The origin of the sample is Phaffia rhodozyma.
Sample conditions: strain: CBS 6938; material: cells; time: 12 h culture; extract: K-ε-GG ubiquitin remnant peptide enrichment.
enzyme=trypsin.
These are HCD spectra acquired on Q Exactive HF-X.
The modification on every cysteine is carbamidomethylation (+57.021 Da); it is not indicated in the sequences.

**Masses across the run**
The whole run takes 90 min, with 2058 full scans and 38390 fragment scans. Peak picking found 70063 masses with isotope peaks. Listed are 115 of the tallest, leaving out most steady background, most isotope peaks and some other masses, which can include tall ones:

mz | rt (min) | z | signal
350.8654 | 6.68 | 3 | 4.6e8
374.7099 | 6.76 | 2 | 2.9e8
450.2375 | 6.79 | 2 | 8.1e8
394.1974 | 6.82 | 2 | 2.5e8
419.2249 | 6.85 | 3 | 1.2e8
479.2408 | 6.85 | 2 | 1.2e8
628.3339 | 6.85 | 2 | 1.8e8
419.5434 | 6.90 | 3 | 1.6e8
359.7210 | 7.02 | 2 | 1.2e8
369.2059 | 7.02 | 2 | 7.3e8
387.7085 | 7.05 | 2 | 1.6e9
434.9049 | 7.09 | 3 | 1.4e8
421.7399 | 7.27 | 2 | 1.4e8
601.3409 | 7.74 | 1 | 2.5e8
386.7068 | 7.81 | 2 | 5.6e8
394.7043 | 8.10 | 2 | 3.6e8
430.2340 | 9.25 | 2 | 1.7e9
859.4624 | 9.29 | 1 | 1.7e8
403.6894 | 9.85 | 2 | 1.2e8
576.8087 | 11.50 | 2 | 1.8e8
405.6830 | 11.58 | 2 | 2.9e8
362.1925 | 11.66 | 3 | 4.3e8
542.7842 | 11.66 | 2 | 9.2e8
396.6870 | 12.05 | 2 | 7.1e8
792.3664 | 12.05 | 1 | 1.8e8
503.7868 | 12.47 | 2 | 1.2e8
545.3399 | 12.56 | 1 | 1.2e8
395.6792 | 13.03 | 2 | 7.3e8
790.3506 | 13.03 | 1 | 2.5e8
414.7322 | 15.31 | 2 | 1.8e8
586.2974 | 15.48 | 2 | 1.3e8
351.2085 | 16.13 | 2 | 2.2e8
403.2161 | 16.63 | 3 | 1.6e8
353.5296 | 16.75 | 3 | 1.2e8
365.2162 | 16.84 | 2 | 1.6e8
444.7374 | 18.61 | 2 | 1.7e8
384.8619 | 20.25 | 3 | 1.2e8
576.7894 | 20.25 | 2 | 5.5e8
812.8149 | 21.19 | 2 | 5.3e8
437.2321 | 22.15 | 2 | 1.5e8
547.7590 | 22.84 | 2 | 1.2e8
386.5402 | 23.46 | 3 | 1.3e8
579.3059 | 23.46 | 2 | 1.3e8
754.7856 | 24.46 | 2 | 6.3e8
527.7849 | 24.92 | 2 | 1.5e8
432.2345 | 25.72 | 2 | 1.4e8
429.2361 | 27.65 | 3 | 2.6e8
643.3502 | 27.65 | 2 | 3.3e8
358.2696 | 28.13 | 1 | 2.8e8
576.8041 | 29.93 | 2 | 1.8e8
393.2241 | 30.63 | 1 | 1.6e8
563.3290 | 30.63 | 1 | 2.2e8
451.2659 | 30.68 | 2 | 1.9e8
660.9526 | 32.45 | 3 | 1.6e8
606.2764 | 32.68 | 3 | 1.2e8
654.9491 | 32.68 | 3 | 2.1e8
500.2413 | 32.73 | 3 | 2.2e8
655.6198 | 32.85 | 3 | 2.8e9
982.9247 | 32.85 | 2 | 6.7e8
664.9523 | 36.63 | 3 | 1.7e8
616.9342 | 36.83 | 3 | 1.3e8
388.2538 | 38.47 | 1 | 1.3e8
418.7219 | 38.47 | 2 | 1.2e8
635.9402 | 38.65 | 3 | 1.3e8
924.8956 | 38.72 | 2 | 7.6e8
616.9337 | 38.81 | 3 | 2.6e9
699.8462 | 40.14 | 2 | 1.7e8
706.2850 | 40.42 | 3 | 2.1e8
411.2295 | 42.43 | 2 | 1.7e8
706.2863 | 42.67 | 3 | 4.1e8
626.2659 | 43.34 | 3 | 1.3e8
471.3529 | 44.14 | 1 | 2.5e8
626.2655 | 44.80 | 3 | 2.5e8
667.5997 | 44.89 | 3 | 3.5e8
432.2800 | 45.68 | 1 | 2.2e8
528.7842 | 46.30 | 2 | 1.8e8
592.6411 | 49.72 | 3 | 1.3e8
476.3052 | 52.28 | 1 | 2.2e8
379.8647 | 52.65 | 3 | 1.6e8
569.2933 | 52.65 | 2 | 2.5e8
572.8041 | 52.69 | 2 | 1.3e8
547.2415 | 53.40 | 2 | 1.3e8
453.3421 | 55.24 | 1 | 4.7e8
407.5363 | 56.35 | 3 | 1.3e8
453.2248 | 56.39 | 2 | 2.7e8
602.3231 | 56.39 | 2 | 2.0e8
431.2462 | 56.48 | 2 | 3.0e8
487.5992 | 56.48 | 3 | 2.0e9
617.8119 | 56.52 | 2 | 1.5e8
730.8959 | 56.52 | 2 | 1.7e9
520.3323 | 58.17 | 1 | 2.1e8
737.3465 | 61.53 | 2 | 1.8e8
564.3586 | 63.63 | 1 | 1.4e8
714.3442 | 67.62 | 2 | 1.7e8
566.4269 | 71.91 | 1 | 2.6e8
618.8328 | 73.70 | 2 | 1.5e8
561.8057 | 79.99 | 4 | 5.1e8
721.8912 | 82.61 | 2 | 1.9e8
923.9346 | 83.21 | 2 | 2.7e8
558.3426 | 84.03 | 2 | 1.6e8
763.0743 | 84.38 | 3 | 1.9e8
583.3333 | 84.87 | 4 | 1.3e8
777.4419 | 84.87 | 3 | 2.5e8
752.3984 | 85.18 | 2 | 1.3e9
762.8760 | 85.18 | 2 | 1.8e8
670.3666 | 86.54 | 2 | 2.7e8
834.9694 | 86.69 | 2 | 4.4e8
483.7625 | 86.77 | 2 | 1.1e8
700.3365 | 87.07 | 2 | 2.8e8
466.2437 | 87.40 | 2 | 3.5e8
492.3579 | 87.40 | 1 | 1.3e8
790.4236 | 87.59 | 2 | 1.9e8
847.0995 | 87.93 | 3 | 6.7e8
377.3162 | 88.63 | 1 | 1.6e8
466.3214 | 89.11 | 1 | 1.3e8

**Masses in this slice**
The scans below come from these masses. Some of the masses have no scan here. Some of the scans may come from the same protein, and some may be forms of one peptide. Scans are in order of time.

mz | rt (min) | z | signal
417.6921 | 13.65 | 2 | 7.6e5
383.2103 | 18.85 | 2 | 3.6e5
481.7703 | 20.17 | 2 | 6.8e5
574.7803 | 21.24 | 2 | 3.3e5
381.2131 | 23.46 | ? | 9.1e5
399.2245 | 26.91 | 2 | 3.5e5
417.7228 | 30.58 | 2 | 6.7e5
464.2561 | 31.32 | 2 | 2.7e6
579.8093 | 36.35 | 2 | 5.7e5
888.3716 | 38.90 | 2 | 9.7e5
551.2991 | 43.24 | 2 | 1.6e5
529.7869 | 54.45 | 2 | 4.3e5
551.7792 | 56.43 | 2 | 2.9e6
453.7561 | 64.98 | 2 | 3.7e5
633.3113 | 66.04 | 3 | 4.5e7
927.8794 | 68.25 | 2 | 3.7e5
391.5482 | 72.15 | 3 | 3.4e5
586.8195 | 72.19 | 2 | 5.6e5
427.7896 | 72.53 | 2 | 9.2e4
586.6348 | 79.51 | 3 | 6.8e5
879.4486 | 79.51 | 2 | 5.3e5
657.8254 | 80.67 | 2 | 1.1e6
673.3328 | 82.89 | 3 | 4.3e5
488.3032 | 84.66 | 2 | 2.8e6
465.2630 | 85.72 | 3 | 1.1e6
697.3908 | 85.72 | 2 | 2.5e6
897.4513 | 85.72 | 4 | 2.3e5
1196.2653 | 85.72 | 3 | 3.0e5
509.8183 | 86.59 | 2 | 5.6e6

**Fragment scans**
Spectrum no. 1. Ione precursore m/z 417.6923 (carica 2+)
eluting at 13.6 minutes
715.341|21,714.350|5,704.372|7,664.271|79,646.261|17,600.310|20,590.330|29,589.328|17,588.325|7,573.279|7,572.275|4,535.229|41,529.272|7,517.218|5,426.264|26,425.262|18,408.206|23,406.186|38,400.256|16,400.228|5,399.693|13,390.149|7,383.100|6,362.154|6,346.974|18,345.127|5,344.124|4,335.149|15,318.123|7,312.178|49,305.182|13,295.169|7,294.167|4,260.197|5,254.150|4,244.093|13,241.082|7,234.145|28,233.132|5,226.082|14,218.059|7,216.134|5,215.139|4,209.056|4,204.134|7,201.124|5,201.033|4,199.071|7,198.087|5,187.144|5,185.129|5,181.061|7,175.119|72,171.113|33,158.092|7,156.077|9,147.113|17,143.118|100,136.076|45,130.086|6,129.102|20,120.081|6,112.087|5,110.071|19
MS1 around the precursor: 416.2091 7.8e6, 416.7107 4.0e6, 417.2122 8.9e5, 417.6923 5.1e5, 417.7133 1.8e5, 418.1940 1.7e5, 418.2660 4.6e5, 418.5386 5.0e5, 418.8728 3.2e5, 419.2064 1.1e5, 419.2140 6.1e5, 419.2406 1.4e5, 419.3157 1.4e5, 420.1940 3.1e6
Proposed peptide: GLEEACR - very high, 99%
Matched peaks: 143.118 (a2); 664.271 (y5); 175.119 (y1); 535.229 (y4); 406.186 (y3); 171.113 (b2); 646.261 (y5-18); 335.149 (y2); 158.092 (y1-17); 318.123 (y2-17); 517.218 (y4-18); 112.087 (Imm-R-17)

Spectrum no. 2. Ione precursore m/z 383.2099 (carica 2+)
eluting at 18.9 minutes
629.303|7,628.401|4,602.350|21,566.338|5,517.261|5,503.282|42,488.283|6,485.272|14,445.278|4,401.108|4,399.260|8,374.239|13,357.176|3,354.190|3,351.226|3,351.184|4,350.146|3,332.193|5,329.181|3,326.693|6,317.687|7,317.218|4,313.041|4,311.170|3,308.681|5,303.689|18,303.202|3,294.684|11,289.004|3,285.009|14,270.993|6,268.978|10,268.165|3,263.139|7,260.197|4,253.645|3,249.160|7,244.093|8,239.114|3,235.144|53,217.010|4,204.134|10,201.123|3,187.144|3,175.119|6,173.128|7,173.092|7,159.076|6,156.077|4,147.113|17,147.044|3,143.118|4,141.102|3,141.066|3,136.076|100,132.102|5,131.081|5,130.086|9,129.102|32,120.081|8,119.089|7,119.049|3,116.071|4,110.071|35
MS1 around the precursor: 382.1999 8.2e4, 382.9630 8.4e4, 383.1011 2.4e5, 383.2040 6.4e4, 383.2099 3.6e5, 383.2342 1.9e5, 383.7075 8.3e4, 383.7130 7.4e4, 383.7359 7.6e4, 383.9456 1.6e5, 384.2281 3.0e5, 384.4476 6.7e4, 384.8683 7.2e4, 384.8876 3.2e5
Proposed peptide: YVEGGLK - very high, 99%
Matched peaks: 136.076 (Imm-Y); 235.144 (a2); 503.282 (y5); 129.102 (y1-18); 602.350 (y6); 147.113 (y1); 485.272 (y5-18); 374.239 (y4); 130.086 (y1-17); 244.093 (EGG internal); 263.139 (b2); 317.218 (y3); 260.197 (y2); 357.176 (EGGL internal)

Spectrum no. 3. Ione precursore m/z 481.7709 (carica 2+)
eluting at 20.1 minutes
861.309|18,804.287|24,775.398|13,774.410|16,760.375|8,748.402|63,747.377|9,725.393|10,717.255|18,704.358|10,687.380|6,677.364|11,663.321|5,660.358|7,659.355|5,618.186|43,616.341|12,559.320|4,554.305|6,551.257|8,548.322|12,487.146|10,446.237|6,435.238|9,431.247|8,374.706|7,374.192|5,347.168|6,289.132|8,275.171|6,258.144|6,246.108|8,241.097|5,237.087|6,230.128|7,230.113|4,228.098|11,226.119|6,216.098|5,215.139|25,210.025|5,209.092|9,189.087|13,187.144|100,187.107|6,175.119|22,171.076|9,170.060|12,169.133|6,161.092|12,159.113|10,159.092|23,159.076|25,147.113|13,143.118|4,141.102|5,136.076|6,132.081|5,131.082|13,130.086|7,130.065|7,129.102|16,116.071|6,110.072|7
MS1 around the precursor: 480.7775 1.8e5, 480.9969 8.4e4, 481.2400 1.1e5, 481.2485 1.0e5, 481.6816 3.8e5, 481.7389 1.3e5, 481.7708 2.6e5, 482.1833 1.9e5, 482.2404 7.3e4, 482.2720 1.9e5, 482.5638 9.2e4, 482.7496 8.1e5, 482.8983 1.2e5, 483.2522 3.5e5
Proposed peptide: TLAELCKK - very high, 99%
Matched peaks: 187.144 (a2); 748.402 (y6); 215.139 (b2); 129.102 (y1-18); 147.113 (y1); 548.322 (y4); 677.364 (y5); 435.238 (y3); 431.247 (y7^2); 130.086 (y1-17); 374.706 (y6^2); 659.355 (y5-18)

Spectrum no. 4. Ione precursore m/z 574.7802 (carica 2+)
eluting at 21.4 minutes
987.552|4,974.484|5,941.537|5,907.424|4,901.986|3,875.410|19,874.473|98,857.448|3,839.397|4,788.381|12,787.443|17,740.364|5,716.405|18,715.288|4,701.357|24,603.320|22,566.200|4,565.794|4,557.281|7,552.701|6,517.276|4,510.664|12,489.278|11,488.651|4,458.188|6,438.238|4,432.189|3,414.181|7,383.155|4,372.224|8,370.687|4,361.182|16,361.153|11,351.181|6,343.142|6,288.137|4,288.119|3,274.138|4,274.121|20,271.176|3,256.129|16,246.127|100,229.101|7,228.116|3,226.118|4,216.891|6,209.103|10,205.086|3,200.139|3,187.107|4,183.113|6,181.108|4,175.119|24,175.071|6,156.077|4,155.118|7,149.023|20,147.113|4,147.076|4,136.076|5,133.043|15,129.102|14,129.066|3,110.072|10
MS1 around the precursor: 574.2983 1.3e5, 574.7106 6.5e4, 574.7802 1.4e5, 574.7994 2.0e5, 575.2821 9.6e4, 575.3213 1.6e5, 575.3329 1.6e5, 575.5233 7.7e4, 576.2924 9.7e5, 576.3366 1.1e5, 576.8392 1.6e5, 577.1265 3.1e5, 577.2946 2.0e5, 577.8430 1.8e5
Proposed peptide: SSVSSPDSNIR - high, 90%
Matched peaks: 701.357 (y6); 175.119 (y1); 875.410 (y8); 256.129 (b3-18); 788.381 (y7); 489.278 (y4); 175.071 (b2); 351.181 (y6^2); 974.484 (y9); 147.076 (a2); 274.138 (b3); 271.176 (y2-17)

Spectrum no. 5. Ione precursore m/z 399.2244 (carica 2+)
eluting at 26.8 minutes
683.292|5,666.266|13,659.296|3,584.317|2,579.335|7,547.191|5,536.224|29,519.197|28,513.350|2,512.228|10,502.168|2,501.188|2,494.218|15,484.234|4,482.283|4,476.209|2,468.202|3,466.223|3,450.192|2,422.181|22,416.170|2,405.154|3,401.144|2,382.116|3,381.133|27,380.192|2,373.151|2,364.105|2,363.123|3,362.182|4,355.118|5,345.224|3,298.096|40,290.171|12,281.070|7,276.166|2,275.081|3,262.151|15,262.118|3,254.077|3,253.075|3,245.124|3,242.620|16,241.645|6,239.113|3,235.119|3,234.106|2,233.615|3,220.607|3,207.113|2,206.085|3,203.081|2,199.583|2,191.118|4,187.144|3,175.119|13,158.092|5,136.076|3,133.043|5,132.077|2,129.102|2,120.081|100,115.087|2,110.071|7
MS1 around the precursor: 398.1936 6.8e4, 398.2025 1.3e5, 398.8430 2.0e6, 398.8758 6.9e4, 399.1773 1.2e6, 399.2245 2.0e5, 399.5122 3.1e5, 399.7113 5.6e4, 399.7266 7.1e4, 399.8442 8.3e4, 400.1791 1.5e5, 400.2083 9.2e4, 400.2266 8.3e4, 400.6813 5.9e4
Proposed peptide: FAPHLGR - high, 90%
Matched peaks: 120.081 (Imm-F); 175.119 (y1); 290.171 (y5^2); 579.335 (y5); 110.071 (Imm-H); 241.645 (y4^2); 158.092 (y1-17); 191.118 (a2); 482.283 (y4); 345.224 (y3)
Likely interfering peptide: CHTIFNCSR [z=3] - 262.151 (y2); 298.096 (b2); 422.181 (y3); 512.228 (b4); 536.224 (y4); 659.296 (b5); 683.292 (y5)

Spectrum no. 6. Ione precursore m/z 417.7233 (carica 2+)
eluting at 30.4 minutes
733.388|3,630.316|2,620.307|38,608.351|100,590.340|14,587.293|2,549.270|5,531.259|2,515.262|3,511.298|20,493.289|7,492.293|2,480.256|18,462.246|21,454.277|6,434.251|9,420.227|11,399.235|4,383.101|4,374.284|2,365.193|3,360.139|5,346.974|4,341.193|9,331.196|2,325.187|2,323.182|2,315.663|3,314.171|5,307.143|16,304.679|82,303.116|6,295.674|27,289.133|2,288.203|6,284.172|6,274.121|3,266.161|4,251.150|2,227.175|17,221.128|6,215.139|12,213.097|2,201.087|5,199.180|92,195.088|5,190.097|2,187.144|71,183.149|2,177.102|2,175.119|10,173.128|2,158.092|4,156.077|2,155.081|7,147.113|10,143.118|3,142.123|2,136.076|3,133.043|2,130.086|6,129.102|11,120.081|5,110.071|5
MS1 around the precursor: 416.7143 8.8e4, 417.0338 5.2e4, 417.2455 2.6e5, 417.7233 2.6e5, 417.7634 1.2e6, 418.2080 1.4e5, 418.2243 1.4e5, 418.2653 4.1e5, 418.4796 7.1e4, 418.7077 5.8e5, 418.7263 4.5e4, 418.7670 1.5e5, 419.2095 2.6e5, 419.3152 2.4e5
Relative to scan 3, this peptide measures about 128.10 Da lighter. Recurring here: that scan's b2 and y1. Moved by the same mass: that scan's y3 to 307.143 (y2 here), y4 to 420.227 (y3 here), y5 to 549.270 (y4 here), y6 to 620.307 (y5 here).
Proposed peptide: TLAELCK - very high, 99%
Matched peaks: 187.144 (a2); 620.307 (y5); 307.143 (y2); 215.139 (b2); 129.102 (y1-18); 420.227 (y3); 147.113 (y1); 130.086 (y1-17); 549.270 (y4); 314.171 (LAE internal); 733.388 (y6); 133.043 (Imm-C(cam)); 289.133 (y2-18); 531.259 (y4-18)

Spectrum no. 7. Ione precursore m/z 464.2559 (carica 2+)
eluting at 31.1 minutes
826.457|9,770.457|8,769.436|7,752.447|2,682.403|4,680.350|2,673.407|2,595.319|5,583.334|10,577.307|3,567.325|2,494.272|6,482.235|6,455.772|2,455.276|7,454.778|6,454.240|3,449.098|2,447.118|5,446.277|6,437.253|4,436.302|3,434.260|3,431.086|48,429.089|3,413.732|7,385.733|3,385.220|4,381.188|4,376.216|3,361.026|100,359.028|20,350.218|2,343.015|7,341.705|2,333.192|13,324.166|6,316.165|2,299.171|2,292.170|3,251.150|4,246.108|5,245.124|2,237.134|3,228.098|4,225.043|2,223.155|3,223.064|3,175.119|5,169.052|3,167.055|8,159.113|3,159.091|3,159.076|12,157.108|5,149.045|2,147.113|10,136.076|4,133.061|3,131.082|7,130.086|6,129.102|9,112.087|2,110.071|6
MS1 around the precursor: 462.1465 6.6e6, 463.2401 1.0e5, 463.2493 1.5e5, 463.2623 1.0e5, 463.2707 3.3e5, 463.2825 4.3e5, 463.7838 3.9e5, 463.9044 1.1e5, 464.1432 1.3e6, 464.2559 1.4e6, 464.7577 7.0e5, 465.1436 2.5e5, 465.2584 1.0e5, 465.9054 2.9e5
Proposed peptide: TGSVHIWK - very high, 99%
Matched peaks: 333.192 (y2); 159.076 (b2); 147.113 (y1); 583.334 (y4); 826.457 (y7); 129.102 (y1-18); 413.732 (y7^2); 131.082 (a2); 769.436 (y6); 130.086 (y1-17); 446.277 (y3); 110.071 (Imm-H); 482.235 (b5); 324.166 (SVH internal); 595.319 (b6); 246.108 (b3); 228.098 (b3-18); 385.220 (y6^2); 437.253 (SVHI internal); 381.188 (GSVH internal); 682.403 (y5); 159.091 (Imm-W); 376.216 (y6-18^2); 292.170 (y4^2); 577.307 (b6-18); 454.240 (a5); 350.218 (VHI internal); 316.165 (y2-17); 567.325 (a6); 341.705 (y5^2)

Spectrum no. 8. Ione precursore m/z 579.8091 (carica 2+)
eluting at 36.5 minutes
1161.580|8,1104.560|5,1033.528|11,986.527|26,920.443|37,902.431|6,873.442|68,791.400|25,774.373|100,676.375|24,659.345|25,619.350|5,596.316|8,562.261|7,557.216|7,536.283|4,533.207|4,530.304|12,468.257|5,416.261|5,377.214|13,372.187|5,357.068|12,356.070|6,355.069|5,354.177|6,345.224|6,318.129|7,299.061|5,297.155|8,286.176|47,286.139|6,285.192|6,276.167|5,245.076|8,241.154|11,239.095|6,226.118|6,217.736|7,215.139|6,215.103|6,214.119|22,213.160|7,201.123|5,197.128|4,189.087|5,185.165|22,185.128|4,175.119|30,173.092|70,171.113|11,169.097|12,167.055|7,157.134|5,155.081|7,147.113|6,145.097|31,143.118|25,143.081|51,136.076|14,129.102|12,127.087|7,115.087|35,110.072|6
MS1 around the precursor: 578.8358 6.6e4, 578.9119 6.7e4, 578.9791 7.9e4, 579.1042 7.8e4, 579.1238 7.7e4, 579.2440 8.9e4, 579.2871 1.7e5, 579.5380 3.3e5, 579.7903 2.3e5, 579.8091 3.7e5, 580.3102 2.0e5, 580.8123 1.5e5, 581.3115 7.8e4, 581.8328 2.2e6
Proposed peptide: TALVDENAAVR - very high, 99%
Matched peaks: 774.373 (y7); 173.092 (b2); 873.442 (y8); 143.081 (AA internal); 286.176 (b3); 115.087 (AA-28 internal); 145.097 (a2); 175.119 (y1); 986.527 (y9); 143.118 (AV-28 internal); 659.345 (y6); 185.165 (LV-28 internal); 530.304 (y5); 171.113 (AV internal); 245.076 (DE internal); 213.160 (LV internal); 155.081 (b2-18); 215.103 (VD internal); 345.224 (y3); 157.134 (AL-28 internal); 416.261 (y4); 185.128 (AL internal)

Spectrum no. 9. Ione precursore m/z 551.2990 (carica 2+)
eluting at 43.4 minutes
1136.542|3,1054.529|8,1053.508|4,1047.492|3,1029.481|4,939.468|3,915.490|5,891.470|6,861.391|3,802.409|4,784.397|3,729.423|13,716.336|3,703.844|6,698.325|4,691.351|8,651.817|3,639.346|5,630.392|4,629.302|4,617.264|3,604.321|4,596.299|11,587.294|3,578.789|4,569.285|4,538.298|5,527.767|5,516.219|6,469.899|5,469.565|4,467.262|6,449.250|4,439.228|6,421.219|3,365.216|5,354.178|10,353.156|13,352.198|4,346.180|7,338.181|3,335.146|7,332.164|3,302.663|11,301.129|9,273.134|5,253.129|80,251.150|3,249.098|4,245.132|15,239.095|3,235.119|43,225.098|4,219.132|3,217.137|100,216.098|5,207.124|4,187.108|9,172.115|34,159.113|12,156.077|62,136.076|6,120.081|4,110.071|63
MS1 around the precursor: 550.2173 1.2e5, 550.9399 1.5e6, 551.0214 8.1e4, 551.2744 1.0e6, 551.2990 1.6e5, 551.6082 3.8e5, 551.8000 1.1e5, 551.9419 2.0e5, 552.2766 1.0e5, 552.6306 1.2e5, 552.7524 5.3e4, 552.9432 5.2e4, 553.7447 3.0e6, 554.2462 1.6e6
Proposed peptide: unknown

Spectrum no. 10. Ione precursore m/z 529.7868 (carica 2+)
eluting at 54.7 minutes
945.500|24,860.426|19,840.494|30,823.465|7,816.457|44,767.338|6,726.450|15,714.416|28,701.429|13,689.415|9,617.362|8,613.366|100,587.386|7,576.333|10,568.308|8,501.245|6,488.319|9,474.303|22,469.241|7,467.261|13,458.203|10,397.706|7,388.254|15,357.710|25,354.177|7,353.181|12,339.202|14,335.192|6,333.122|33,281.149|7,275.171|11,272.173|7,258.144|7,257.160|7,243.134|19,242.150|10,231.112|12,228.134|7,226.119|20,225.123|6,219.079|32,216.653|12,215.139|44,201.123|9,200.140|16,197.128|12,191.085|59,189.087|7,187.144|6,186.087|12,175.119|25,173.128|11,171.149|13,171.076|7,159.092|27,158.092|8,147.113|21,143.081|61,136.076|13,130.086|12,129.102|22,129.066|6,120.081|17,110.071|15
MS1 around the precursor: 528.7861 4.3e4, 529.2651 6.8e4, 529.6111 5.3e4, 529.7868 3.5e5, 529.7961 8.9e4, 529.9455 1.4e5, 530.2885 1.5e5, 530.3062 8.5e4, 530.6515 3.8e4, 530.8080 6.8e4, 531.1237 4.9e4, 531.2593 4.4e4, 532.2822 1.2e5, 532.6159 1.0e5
Proposed peptide: SMNLPQIQK - very high, 99%
Matched peaks: 613.366 (y5); 191.085 (a2); 333.122 (b3); 219.079 (b2); 840.494 (y7); 129.102 (y1-18); 147.113 (y1); 388.254 (y3); 726.450 (y6); 339.202 (LPQ internal); 467.261 (PQIQ internal); 130.086 (y1-17); 275.171 (y2); 823.465 (y7-17); 257.160 (y2-18); 258.144 (y2-17)

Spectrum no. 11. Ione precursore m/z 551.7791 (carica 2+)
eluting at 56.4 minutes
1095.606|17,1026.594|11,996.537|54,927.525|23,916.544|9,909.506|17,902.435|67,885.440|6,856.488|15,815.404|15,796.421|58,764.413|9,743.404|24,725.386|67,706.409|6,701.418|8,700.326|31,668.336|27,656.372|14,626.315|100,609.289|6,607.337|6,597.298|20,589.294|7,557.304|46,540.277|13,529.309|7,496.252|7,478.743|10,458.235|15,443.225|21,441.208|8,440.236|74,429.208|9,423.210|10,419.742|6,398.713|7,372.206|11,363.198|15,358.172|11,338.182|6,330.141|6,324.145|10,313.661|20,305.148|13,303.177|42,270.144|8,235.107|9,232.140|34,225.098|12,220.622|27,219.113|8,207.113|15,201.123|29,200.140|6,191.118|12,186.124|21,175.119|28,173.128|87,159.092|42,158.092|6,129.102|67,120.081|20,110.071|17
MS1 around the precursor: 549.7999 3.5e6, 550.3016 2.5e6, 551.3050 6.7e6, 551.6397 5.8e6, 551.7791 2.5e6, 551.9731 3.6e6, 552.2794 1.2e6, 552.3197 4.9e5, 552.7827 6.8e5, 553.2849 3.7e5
Proposed peptide: SISFATASYR - very high, 99%
Matched peaks: 173.128 (a2); 902.435 (y8); 201.123 (b2); 175.119 (y1); 668.336 (y6); 597.298 (y5); 120.081 (Imm-F); 815.404 (y7); 270.144 (b3-18); 589.294 (b6-18); 496.252 (y4); 338.182 (y2); 158.092 (y1-17)
Likely interfering peptide: KAGSNVVSLAVWHGAR [z=3] - 200.140 (b2); 303.177 (y3); 440.236 (y4); 458.235 (b5); 557.304 (b6); 626.315 (y5); 656.372 (b7); 725.386 (y6); 743.404 (b8); 796.421 (y7); 856.488 (b9); 909.506 (y8); 927.525 (b10); 996.537 (y9); 1026.594 (b11); 1095.606 (y10)

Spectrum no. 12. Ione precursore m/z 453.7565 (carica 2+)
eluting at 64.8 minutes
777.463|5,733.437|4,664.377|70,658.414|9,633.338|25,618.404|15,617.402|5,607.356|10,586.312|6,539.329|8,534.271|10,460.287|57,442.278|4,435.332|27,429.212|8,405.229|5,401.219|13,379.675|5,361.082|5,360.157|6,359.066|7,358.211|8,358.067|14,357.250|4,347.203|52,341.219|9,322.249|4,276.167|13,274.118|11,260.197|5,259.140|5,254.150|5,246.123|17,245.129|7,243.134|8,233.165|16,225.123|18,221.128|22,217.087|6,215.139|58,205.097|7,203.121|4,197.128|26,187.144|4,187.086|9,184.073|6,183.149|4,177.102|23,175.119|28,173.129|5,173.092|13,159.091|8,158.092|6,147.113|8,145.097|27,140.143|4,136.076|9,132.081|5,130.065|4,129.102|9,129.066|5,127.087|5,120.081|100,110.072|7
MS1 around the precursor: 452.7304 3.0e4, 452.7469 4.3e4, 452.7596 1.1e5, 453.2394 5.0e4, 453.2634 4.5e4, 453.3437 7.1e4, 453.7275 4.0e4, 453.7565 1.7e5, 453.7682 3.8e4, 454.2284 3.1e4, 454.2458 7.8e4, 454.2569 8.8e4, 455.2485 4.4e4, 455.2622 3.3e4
Proposed peptide: ELGFLATR - very high, 99%
Matched peaks: 120.081 (Imm-F); 664.377 (y6); 215.139 (a2); 460.287 (y4); 347.203 (y3); 175.119 (y1); 145.097 (AT-28 internal); 177.102 (GF-28 internal); 225.123 (b2-18); 276.167 (y2); 173.092 (AT internal); 607.356 (y5); 429.212 (b4-18); 243.134 (b2); 205.097 (GF internal); 158.092 (y1-17); 777.463 (y7); 259.140 (y2-17); 442.278 (y4-18)

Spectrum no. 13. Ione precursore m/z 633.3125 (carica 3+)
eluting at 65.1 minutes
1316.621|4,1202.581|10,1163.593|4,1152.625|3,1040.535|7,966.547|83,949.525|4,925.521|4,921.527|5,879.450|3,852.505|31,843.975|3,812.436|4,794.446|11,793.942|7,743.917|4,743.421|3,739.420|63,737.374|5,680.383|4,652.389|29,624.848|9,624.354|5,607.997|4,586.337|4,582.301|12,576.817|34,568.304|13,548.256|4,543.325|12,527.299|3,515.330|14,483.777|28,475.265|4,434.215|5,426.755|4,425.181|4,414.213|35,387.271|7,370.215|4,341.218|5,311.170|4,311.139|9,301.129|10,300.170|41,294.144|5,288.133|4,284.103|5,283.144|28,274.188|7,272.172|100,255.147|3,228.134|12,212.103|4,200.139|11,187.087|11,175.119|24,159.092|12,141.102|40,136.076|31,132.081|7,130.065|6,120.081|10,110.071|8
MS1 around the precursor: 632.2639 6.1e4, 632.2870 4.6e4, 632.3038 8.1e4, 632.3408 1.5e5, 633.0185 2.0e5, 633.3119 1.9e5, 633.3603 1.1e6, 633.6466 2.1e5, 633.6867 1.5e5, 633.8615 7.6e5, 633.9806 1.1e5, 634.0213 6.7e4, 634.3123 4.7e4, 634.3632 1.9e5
Proposed peptide: YFNPAGAHPSGLIGEDPR - high, 90%
Matched peaks: 272.172 (y2); 136.076 (Imm-Y); 283.144 (a2); 175.119 (y1); 120.081 (Imm-F); 311.139 (b2); 110.071 (Imm-H); 1040.535 (y10); 737.374 (y15^2); 434.215 (PAGAH internal); 341.218 (GLIG internal); 425.181 (b3); 255.147 (y2-17)

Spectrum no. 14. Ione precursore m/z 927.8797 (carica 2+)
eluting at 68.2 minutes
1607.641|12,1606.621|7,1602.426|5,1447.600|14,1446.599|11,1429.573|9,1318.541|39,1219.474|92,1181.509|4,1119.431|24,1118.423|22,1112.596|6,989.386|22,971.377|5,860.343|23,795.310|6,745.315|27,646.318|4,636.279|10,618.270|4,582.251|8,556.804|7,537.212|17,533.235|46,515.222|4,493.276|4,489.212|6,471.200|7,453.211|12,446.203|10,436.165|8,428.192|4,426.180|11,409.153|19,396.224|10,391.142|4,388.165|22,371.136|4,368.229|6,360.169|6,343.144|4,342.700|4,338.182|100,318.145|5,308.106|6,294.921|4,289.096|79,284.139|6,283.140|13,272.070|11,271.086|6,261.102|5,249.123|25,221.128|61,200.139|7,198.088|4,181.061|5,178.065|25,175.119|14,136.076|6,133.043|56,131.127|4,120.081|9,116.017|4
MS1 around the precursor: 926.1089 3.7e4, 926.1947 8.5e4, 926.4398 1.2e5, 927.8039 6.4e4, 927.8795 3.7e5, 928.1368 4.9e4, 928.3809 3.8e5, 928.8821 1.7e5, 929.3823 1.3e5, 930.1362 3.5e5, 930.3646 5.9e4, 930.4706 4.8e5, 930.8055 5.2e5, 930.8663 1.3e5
Proposed peptide: TFCQVTEEDYEDYR - very high, 99%
Matched peaks: 338.182 (y2); 1219.474 (y9); 289.096 (CQ internal); 221.128 (a2); 133.043 (Imm-C(cam)); 1318.541 (y10); 745.315 (y5); 249.123 (b2); 1119.431 (y8 isotope); 860.343 (y6); 1118.423 (y8); 989.386 (y7); 388.165 (CQV internal); 409.153 (b3); 537.212 (b4); 175.119 (y1); 1447.600 (y11 isotope); 453.211 (y3); 1446.599 (y11); 636.279 (b5); 120.081 (Imm-F); 1429.573 (y11-17); 582.251 (y4); 436.165 (FCQ internal); 1606.621 (y12); 795.310 (y12-17^2); 308.106 (FC internal); 489.212 (CQVT internal); 136.076 (Imm-Y); 261.102 (CQ-28 internal); 971.377 (y7-18); 618.270 (b5-18); 391.142 (b3-18)

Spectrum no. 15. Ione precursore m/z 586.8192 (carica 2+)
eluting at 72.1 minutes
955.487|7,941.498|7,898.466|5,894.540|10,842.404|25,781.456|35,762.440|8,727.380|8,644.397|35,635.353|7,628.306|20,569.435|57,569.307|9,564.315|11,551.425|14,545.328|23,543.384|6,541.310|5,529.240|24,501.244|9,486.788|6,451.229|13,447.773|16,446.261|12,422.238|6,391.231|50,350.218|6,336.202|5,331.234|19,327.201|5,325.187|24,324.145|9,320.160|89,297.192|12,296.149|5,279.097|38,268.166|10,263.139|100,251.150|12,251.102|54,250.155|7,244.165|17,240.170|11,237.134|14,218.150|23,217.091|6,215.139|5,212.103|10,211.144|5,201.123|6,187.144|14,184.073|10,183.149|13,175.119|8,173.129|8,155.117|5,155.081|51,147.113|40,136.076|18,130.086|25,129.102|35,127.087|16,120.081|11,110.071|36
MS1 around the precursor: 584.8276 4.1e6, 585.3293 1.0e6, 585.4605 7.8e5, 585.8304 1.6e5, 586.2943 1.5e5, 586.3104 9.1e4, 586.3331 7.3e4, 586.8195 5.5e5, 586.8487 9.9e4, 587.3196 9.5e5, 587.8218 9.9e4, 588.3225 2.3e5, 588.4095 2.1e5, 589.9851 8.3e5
Proposed peptide: DYLHVVDLAK - very high, 99%
Matched peaks: 251.102 (a2); 391.231 (y7^2); 147.113 (y1); 279.097 (b2); 110.071 (Imm-H); 644.397 (y6); 129.102 (y1-18); 781.456 (y7); 842.404 (b7); 130.086 (y1-17); 529.240 (b4); 545.328 (y5); 218.150 (y2); 628.306 (b5); 331.234 (y3); 136.076 (Imm-Y); 447.773 (y8^2); 237.134 (HV internal); 451.229 (HVVD internal); 251.150 (LH internal); 446.261 (y4); 894.540 (y8); 501.244 (a4); 727.380 (b6); 955.487 (b8); 201.123 (y2-17); 350.218 (LHV internal); 336.202 (HVV internal)

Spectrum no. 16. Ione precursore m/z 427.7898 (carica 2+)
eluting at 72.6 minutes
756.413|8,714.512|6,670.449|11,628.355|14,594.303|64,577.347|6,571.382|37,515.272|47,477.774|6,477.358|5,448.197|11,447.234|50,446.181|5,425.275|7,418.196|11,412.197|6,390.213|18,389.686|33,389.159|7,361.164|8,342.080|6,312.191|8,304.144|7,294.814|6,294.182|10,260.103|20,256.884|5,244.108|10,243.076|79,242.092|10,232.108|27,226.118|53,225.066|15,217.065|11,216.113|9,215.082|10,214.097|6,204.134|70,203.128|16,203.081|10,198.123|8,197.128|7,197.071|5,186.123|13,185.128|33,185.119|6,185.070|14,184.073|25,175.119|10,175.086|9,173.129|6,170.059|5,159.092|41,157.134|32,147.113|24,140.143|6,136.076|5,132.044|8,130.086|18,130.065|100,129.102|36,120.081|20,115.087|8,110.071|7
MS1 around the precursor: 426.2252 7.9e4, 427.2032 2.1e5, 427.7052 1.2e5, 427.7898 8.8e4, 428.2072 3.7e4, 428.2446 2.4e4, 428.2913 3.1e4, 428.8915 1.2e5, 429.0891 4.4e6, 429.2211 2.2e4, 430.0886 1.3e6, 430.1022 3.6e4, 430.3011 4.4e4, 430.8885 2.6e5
Proposed peptide: ALVPTLLK - low, 60%
Matched peaks: 571.382 (y5); 129.102 (y1-18); 185.128 (b2); 157.134 (a2); 147.113 (y1); 130.086 (y1-17); 670.449 (y6)

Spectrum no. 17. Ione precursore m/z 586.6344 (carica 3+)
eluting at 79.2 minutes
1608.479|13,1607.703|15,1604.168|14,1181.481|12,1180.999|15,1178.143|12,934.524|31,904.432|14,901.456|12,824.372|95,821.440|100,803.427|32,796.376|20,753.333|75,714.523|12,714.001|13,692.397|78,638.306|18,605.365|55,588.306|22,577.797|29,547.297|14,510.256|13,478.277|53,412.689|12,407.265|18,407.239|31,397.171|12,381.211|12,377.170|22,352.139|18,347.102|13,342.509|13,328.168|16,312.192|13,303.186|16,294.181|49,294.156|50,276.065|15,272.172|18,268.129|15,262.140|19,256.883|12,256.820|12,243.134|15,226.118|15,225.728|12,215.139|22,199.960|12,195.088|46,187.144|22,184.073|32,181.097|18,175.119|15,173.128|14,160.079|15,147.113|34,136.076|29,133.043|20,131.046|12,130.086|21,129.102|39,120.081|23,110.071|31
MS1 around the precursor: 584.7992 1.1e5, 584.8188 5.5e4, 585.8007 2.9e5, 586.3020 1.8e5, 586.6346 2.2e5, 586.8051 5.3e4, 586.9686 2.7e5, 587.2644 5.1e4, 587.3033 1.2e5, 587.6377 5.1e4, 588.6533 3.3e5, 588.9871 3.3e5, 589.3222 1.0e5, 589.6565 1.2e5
Proposed peptide: GHVLACDALESPTLFK - very high, 99%
Matched peaks: 821.440 (y7); 824.372 (b8); 692.397 (y6); 753.333 (b7); 605.365 (y5); 478.277 (b5); 294.156 (b3); 294.181 (y2); 195.088 (b2); 129.102 (y1-18); 147.113 (y1); 803.427 (y7-18); 934.524 (y8); 110.071 (Imm-H); 407.239 (b4); 120.081 (Imm-F); 215.139 (TL internal); 377.170 (b7^2); 187.144 (TL-28 internal); 130.086 (y1-17); 133.043 (Imm-C(cam)); 796.376 (a8); 638.306 (b6); 407.265 (y3); 303.186 (y5^2); 276.065 (CD internal); 243.134 (LE internal); 312.192 (PTL internal); 347.102 (ACD internal); 412.689 (b8^2)

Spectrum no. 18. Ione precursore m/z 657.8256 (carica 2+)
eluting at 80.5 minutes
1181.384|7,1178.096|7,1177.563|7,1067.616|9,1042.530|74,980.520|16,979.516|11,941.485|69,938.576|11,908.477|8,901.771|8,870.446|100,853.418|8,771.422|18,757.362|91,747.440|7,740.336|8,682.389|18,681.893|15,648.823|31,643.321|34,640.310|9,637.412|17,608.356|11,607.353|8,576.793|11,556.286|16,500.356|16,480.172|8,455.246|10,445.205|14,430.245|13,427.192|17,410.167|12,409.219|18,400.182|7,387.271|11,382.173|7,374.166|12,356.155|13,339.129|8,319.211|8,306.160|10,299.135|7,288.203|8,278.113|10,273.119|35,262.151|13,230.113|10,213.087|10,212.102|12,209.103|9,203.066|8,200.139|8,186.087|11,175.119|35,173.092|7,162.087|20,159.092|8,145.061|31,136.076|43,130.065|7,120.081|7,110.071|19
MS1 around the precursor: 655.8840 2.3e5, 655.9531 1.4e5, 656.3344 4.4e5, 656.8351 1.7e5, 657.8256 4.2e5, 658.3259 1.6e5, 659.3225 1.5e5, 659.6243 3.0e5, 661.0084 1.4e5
Proposed peptide: SGQTALNSFFSR - very high, 99%
Matched peaks: 870.446 (y7); 757.362 (y6); 1042.530 (y9); 941.485 (y8); 175.119 (y1); 273.119 (b3); 643.321 (y5); 145.061 (b2); 648.823 (precursor-18^2); 409.219 (y3); 427.192 (b5-18); 556.286 (y4); 445.205 (b5); 356.155 (b4-18); 262.151 (y2); 374.166 (b4); 212.102 (QT-18 internal); 576.793 (y10-18^2); 186.087 (GQ internal); 230.113 (QT internal); 740.336 (y6-17); 853.418 (y7-17); 120.081 (Imm-F); 173.092 (TA internal); 382.173 (SFF internal)

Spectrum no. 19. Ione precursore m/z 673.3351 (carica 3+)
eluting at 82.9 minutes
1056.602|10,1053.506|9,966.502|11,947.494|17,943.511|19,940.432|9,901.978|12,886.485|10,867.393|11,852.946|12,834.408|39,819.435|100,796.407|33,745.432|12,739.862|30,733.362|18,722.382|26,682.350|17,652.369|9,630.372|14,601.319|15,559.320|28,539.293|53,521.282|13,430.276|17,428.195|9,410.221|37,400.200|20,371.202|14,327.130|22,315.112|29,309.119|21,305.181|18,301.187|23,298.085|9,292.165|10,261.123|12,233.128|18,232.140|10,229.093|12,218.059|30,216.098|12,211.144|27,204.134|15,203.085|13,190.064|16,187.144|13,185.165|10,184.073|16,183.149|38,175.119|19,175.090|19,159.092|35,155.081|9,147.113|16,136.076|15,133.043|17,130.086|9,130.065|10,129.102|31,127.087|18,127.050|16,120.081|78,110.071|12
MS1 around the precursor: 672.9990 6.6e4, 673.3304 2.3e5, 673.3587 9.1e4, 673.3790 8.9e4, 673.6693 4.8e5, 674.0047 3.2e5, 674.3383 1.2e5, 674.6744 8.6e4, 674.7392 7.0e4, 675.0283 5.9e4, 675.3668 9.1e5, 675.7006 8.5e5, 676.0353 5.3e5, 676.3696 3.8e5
Proposed peptide: AMEK(gg)AFGTTFPYEVVGR isolated at M+1 - very high, 99%
Matched peaks: 819.435 (y7); 120.081 (Imm-F); 410.221 (y7^2); 559.320 (y5); 722.382 (y6); 175.090 (a2); 175.119 (y1); 430.276 (y4); 136.076 (Imm-Y); 203.085 (b2); 966.502 (y8); 232.140 (y2)

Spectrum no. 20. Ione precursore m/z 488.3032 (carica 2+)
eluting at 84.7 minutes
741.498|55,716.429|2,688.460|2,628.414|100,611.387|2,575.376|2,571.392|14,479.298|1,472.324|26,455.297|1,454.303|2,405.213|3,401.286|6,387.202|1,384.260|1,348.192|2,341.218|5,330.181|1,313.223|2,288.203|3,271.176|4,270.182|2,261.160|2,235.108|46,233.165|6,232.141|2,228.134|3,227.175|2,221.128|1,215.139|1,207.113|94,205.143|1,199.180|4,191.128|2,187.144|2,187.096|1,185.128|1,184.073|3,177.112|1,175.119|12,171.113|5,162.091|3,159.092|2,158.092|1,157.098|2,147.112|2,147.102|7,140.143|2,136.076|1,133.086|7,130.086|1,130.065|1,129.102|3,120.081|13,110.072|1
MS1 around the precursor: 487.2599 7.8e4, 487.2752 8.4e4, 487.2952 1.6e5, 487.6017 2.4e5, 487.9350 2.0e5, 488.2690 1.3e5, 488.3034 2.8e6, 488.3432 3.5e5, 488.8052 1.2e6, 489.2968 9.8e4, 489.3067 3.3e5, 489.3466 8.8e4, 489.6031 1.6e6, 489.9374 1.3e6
Proposed peptide: SFIGVAILR - very high, 99%
Matched peaks: 628.414 (y6); 207.113 (a2); 741.498 (y7); 235.108 (b2); 472.324 (y4); 571.392 (y5); 120.081 (Imm-F); 175.119 (y1); 233.165 (FI-28 internal); 401.286 (y3); 171.113 (IG internal); 341.218 (IGVA internal); 199.180 (IL-28 internal); 271.176 (y2-17); 228.134 (GVA internal); 288.203 (y2); 129.102 (GV-28 internal); 405.213 (b4); 261.160 (FI internal); 348.192 (b3); 611.387 (y6-17); 157.098 (GV internal); 227.175 (IL internal); 270.182 (IGV internal); 384.260 (y3-17); 455.297 (y4-17); 158.092 (y1-17); 330.181 (b3-18); 387.202 (b4-18); 185.128 (AI internal); 479.298 (precursor-18^2)

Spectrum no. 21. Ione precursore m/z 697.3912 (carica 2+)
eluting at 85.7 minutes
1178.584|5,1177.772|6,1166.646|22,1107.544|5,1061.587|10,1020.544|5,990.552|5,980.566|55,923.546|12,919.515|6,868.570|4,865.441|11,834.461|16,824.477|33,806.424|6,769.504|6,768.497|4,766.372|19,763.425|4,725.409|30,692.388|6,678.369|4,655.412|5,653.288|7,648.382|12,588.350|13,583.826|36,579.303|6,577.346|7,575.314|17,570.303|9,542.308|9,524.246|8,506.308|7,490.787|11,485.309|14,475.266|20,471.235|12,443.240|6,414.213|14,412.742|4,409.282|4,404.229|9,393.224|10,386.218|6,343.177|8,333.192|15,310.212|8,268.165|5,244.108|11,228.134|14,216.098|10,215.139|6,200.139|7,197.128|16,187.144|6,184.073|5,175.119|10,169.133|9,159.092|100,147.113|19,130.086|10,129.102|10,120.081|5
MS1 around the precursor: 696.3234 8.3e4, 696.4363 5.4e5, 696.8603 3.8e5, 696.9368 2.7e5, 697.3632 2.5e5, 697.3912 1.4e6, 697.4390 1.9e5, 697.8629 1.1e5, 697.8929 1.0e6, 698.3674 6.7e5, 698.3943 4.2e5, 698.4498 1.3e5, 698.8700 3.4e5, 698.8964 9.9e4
Proposed peptide: GGIWGVVHIAAWK - very high, 99%
Matched peaks: 159.092 (Imm-W); 980.566 (y9); 583.826 (y10^2); 824.477 (y7); 725.409 (y6); 1166.646 (y10); 475.266 (y4); 147.113 (y1); 575.314 (y10-17^2); 333.192 (y2); 228.134 (b3); 414.213 (b4); 588.350 (y5); 923.546 (y8); 471.235 (b5); 244.108 (WG internal); 490.787 (y9^2); 1061.587 (b11); 129.102 (y1-18); 393.224 (GVVH internal); 130.086 (y1-17); 570.303 (b6); 404.229 (y3); 542.308 (a6); 343.177 (WGV internal); 200.139 (a3); 443.240 (a5); 386.218 (y3-18); 919.515 (b9); 806.424 (b8); 990.552 (b10); 412.742 (y7^2)

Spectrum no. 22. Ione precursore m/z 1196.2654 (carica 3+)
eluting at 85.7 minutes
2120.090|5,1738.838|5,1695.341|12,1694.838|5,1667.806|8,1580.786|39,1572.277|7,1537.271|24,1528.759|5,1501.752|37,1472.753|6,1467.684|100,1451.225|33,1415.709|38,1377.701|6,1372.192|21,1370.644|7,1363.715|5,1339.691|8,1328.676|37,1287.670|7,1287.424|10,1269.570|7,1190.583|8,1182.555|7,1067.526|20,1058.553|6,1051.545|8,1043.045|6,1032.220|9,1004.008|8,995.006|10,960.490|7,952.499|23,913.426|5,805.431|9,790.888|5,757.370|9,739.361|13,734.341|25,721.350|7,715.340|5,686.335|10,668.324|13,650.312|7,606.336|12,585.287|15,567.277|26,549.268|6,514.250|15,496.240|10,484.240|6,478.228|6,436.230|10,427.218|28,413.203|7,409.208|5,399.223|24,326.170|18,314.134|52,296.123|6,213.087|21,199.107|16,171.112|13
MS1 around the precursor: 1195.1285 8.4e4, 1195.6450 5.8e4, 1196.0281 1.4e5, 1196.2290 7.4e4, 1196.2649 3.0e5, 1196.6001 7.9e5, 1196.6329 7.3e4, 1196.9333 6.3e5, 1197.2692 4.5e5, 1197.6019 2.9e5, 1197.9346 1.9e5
Proposed peptide: TPDLSATASSPANRPAPTLASLPTSDDFAQGINFR - very high, 99%
Matched peaks: 1467.684 (y13); 314.134 (b3); 1415.709 (y27^2); 1501.752 (y29^2); 1328.676 (y25^2); 1451.225 (y28^2); 427.218 (b4); 567.277 (b6-18); 734.341 (y13^2); 399.223 (a4); 1537.271 (y30^2); 952.499 (y8); 1372.192 (y26^2); 213.087 (PD internal); 1067.526 (y9); 326.170 (PDL internal); 199.107 (b2); 585.287 (b6); 514.250 (b5); 739.361 (b8-18); 668.324 (b7-18); 171.112 (a2); 1695.341 (y33^2 isotope); 606.336 (y5); 995.006 (b21-18^2); 436.230 (y3); 686.335 (b7); 496.240 (b5-18); 757.370 (b8); 805.431 (y7); 1667.806 (y15); 1190.583 (precursor-17^3); 1004.008 (b21^2); 1051.545 (b22-18^2); 1370.644 (y12); 413.203 (PDLS internal); 960.490 (b20^2); 1572.277 (y31-17^2); 1182.555 (y10); 296.123 (b3-18); 484.240 (PDLSA internal); 1528.759 (y30-17^2); 1738.838 (y16); 790.888 (y14^2); 1694.838 (y33^2); 2120.090 (b22); 913.426 (b10-18); 409.208 (b4-18)

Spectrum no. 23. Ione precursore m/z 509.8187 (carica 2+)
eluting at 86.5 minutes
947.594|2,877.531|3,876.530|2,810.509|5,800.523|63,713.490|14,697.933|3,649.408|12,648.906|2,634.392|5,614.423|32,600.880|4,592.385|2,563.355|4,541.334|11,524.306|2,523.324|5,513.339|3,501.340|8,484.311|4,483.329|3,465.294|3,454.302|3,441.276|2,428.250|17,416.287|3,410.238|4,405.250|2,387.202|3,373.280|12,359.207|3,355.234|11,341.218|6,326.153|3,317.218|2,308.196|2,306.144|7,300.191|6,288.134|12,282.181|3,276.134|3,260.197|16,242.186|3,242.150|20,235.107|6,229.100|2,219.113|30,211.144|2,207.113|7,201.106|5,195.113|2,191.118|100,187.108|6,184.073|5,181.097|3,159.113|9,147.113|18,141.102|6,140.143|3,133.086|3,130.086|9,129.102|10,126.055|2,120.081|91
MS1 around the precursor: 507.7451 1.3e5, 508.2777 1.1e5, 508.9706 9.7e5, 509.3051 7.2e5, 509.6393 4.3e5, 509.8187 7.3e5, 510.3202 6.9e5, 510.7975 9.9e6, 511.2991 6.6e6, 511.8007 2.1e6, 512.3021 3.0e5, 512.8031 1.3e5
Proposed peptide: AFSVLQIIK - very high, 99%
Matched peaks: 191.118 (a2); 120.081 (Imm-F); 800.523 (y7); 614.423 (y5); 219.113 (b2); 242.150 (LQ internal); 147.113 (y1); 428.250 (SVLQ internal); 260.197 (y2); 713.490 (y6); 288.134 (b3-18); 373.280 (y3); 355.234 (LQI internal); 129.102 (y1-18); 130.086 (y1-17); 159.113 (SV-28 internal); 501.340 (y4); 306.144 (b3); 207.113 (FS-28 internal); 187.108 (SV internal); 235.107 (FS internal); 300.191 (SVL internal); 341.218 (VLQ internal); 484.311 (y4-17); 387.202 (b4-18); 242.186 (y2-18); 282.181 (SVL-18 internal); 454.302 (VLQI internal); 465.294 (y8-18^2); 483.329 (y4-18); 947.594 (y8)

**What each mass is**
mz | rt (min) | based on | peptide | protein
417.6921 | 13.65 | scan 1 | GLEEACR | UDP-glucose 4-epimerase (A0A0F7SJH6)
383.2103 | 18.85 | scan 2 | YVEGGLK | UDP-glucose 4-epimerase (A0A0F7SJH6)
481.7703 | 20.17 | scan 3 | TLAELCKK | eIF-2-alpha kinase activator GCN1 (A0A0F7SIM3)
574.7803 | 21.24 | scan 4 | SSVSSPDSNIR | eIF-2-alpha kinase activator GCN1 (A0A0F7SIM3)
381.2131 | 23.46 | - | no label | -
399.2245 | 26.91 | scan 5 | FAPHLGR | eIF-2-alpha kinase activator GCN1 (A0A0F7SIM3)
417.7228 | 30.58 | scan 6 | TLAELCK | eIF-2-alpha kinase activator GCN1 (A0A0F7SIM3)
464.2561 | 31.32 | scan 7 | TGSVHIWK | eIF-2-alpha kinase activator GCN1 (A0A0F7SIM3)
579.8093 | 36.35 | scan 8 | TALVDENAAVR | eIF-2-alpha kinase activator GCN1 (A0A0F7SIM3)
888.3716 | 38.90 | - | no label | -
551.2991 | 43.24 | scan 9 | no label | -
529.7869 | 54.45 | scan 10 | SMNLPQIQK | Vacuolar sorting protein did4 (A0A0F7SP72)
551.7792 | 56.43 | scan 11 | SISFATASYR | eIF-2-alpha kinase activator GCN1 (A0A0F7SIM3)
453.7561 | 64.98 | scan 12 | ELGFLATR | UDP-glucose 4-epimerase (A0A0F7SJH6)
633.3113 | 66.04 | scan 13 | YFNPAGAHPSGLIGEDPR | UDP-glucose 4-epimerase (A0A0F7SJH6)
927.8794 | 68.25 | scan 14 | TFCQVTEEDYEDYR | eIF-2-alpha kinase activator GCN1 (A0A0F7SIM3)
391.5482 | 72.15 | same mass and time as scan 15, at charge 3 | DYLHVVDLAK | UDP-glucose 4-epimerase (A0A0F7SJH6)
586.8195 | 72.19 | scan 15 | DYLHVVDLAK | UDP-glucose 4-epimerase (A0A0F7SJH6)
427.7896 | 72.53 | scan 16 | ALVPTLLK (uncertain) | eIF-2-alpha kinase activator GCN1 (A0A0F7SIM3), if the peptide is right
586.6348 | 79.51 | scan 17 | GHVLACDALESPTLFK | UDP-glucose 4-epimerase (A0A0F7SJH6)
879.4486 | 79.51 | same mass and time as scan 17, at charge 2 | GHVLACDALESPTLFK | UDP-glucose 4-epimerase (A0A0F7SJH6)
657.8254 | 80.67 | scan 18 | SGQTALNSFFSR | eIF-2-alpha kinase activator GCN1 (A0A0F7SIM3)
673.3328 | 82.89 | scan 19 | AMEK(gg)AFGTTFPYEVVGR isolated at M+1 | UDP-glucose 4-epimerase (A0A0F7SJH6)
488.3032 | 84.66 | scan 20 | SFIGVAILR | eIF-2-alpha kinase activator GCN1 (A0A0F7SIM3)
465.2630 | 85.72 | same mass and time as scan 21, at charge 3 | GGIWGVVHIAAWK | UDP-glucose 4-epimerase (A0A0F7SJH6)
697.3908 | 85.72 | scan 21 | GGIWGVVHIAAWK | UDP-glucose 4-epimerase (A0A0F7SJH6)
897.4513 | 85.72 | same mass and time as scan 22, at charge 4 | TPDLSATASSPANRPAPTLASLPTSDDFAQGINFR | UDP-glucose 4-epimerase (A0A0F7SJH6)
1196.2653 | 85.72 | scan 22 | TPDLSATASSPANRPAPTLASLPTSDDFAQGINFR | UDP-glucose 4-epimerase (A0A0F7SJH6)
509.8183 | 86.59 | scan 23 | AFSVLQIIK | UDP-glucose 4-epimerase (A0A0F7SJH6)

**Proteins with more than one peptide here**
- Scans 1, 2, 12, 13, 15, 17, 19, 21, 22 and 23: 10 peptides of UDP-glucose 4-epimerase (A0A0F7SJH6, Phaffia rhodozyma). These scans cover residues 94-106, 198-215, 233-239, 255-315, 324-349 and 367-381 of its 397 residues.
- Scans 3, 4, 5, 6, 7, 8, 11, 14, 18 and 20: 10 peptides of eIF-2-alpha kinase activator GCN1 (A0A0F7SIM3, Phaffia rhodozyma). These scans cover residues 299-310, 798-807, 994-1002, 1814-1820, 1945-1952, 1991-1998, 2013-2023, 2055-2065 and 2225-2238 of its 2590 residues. Scan 16 may belong here too.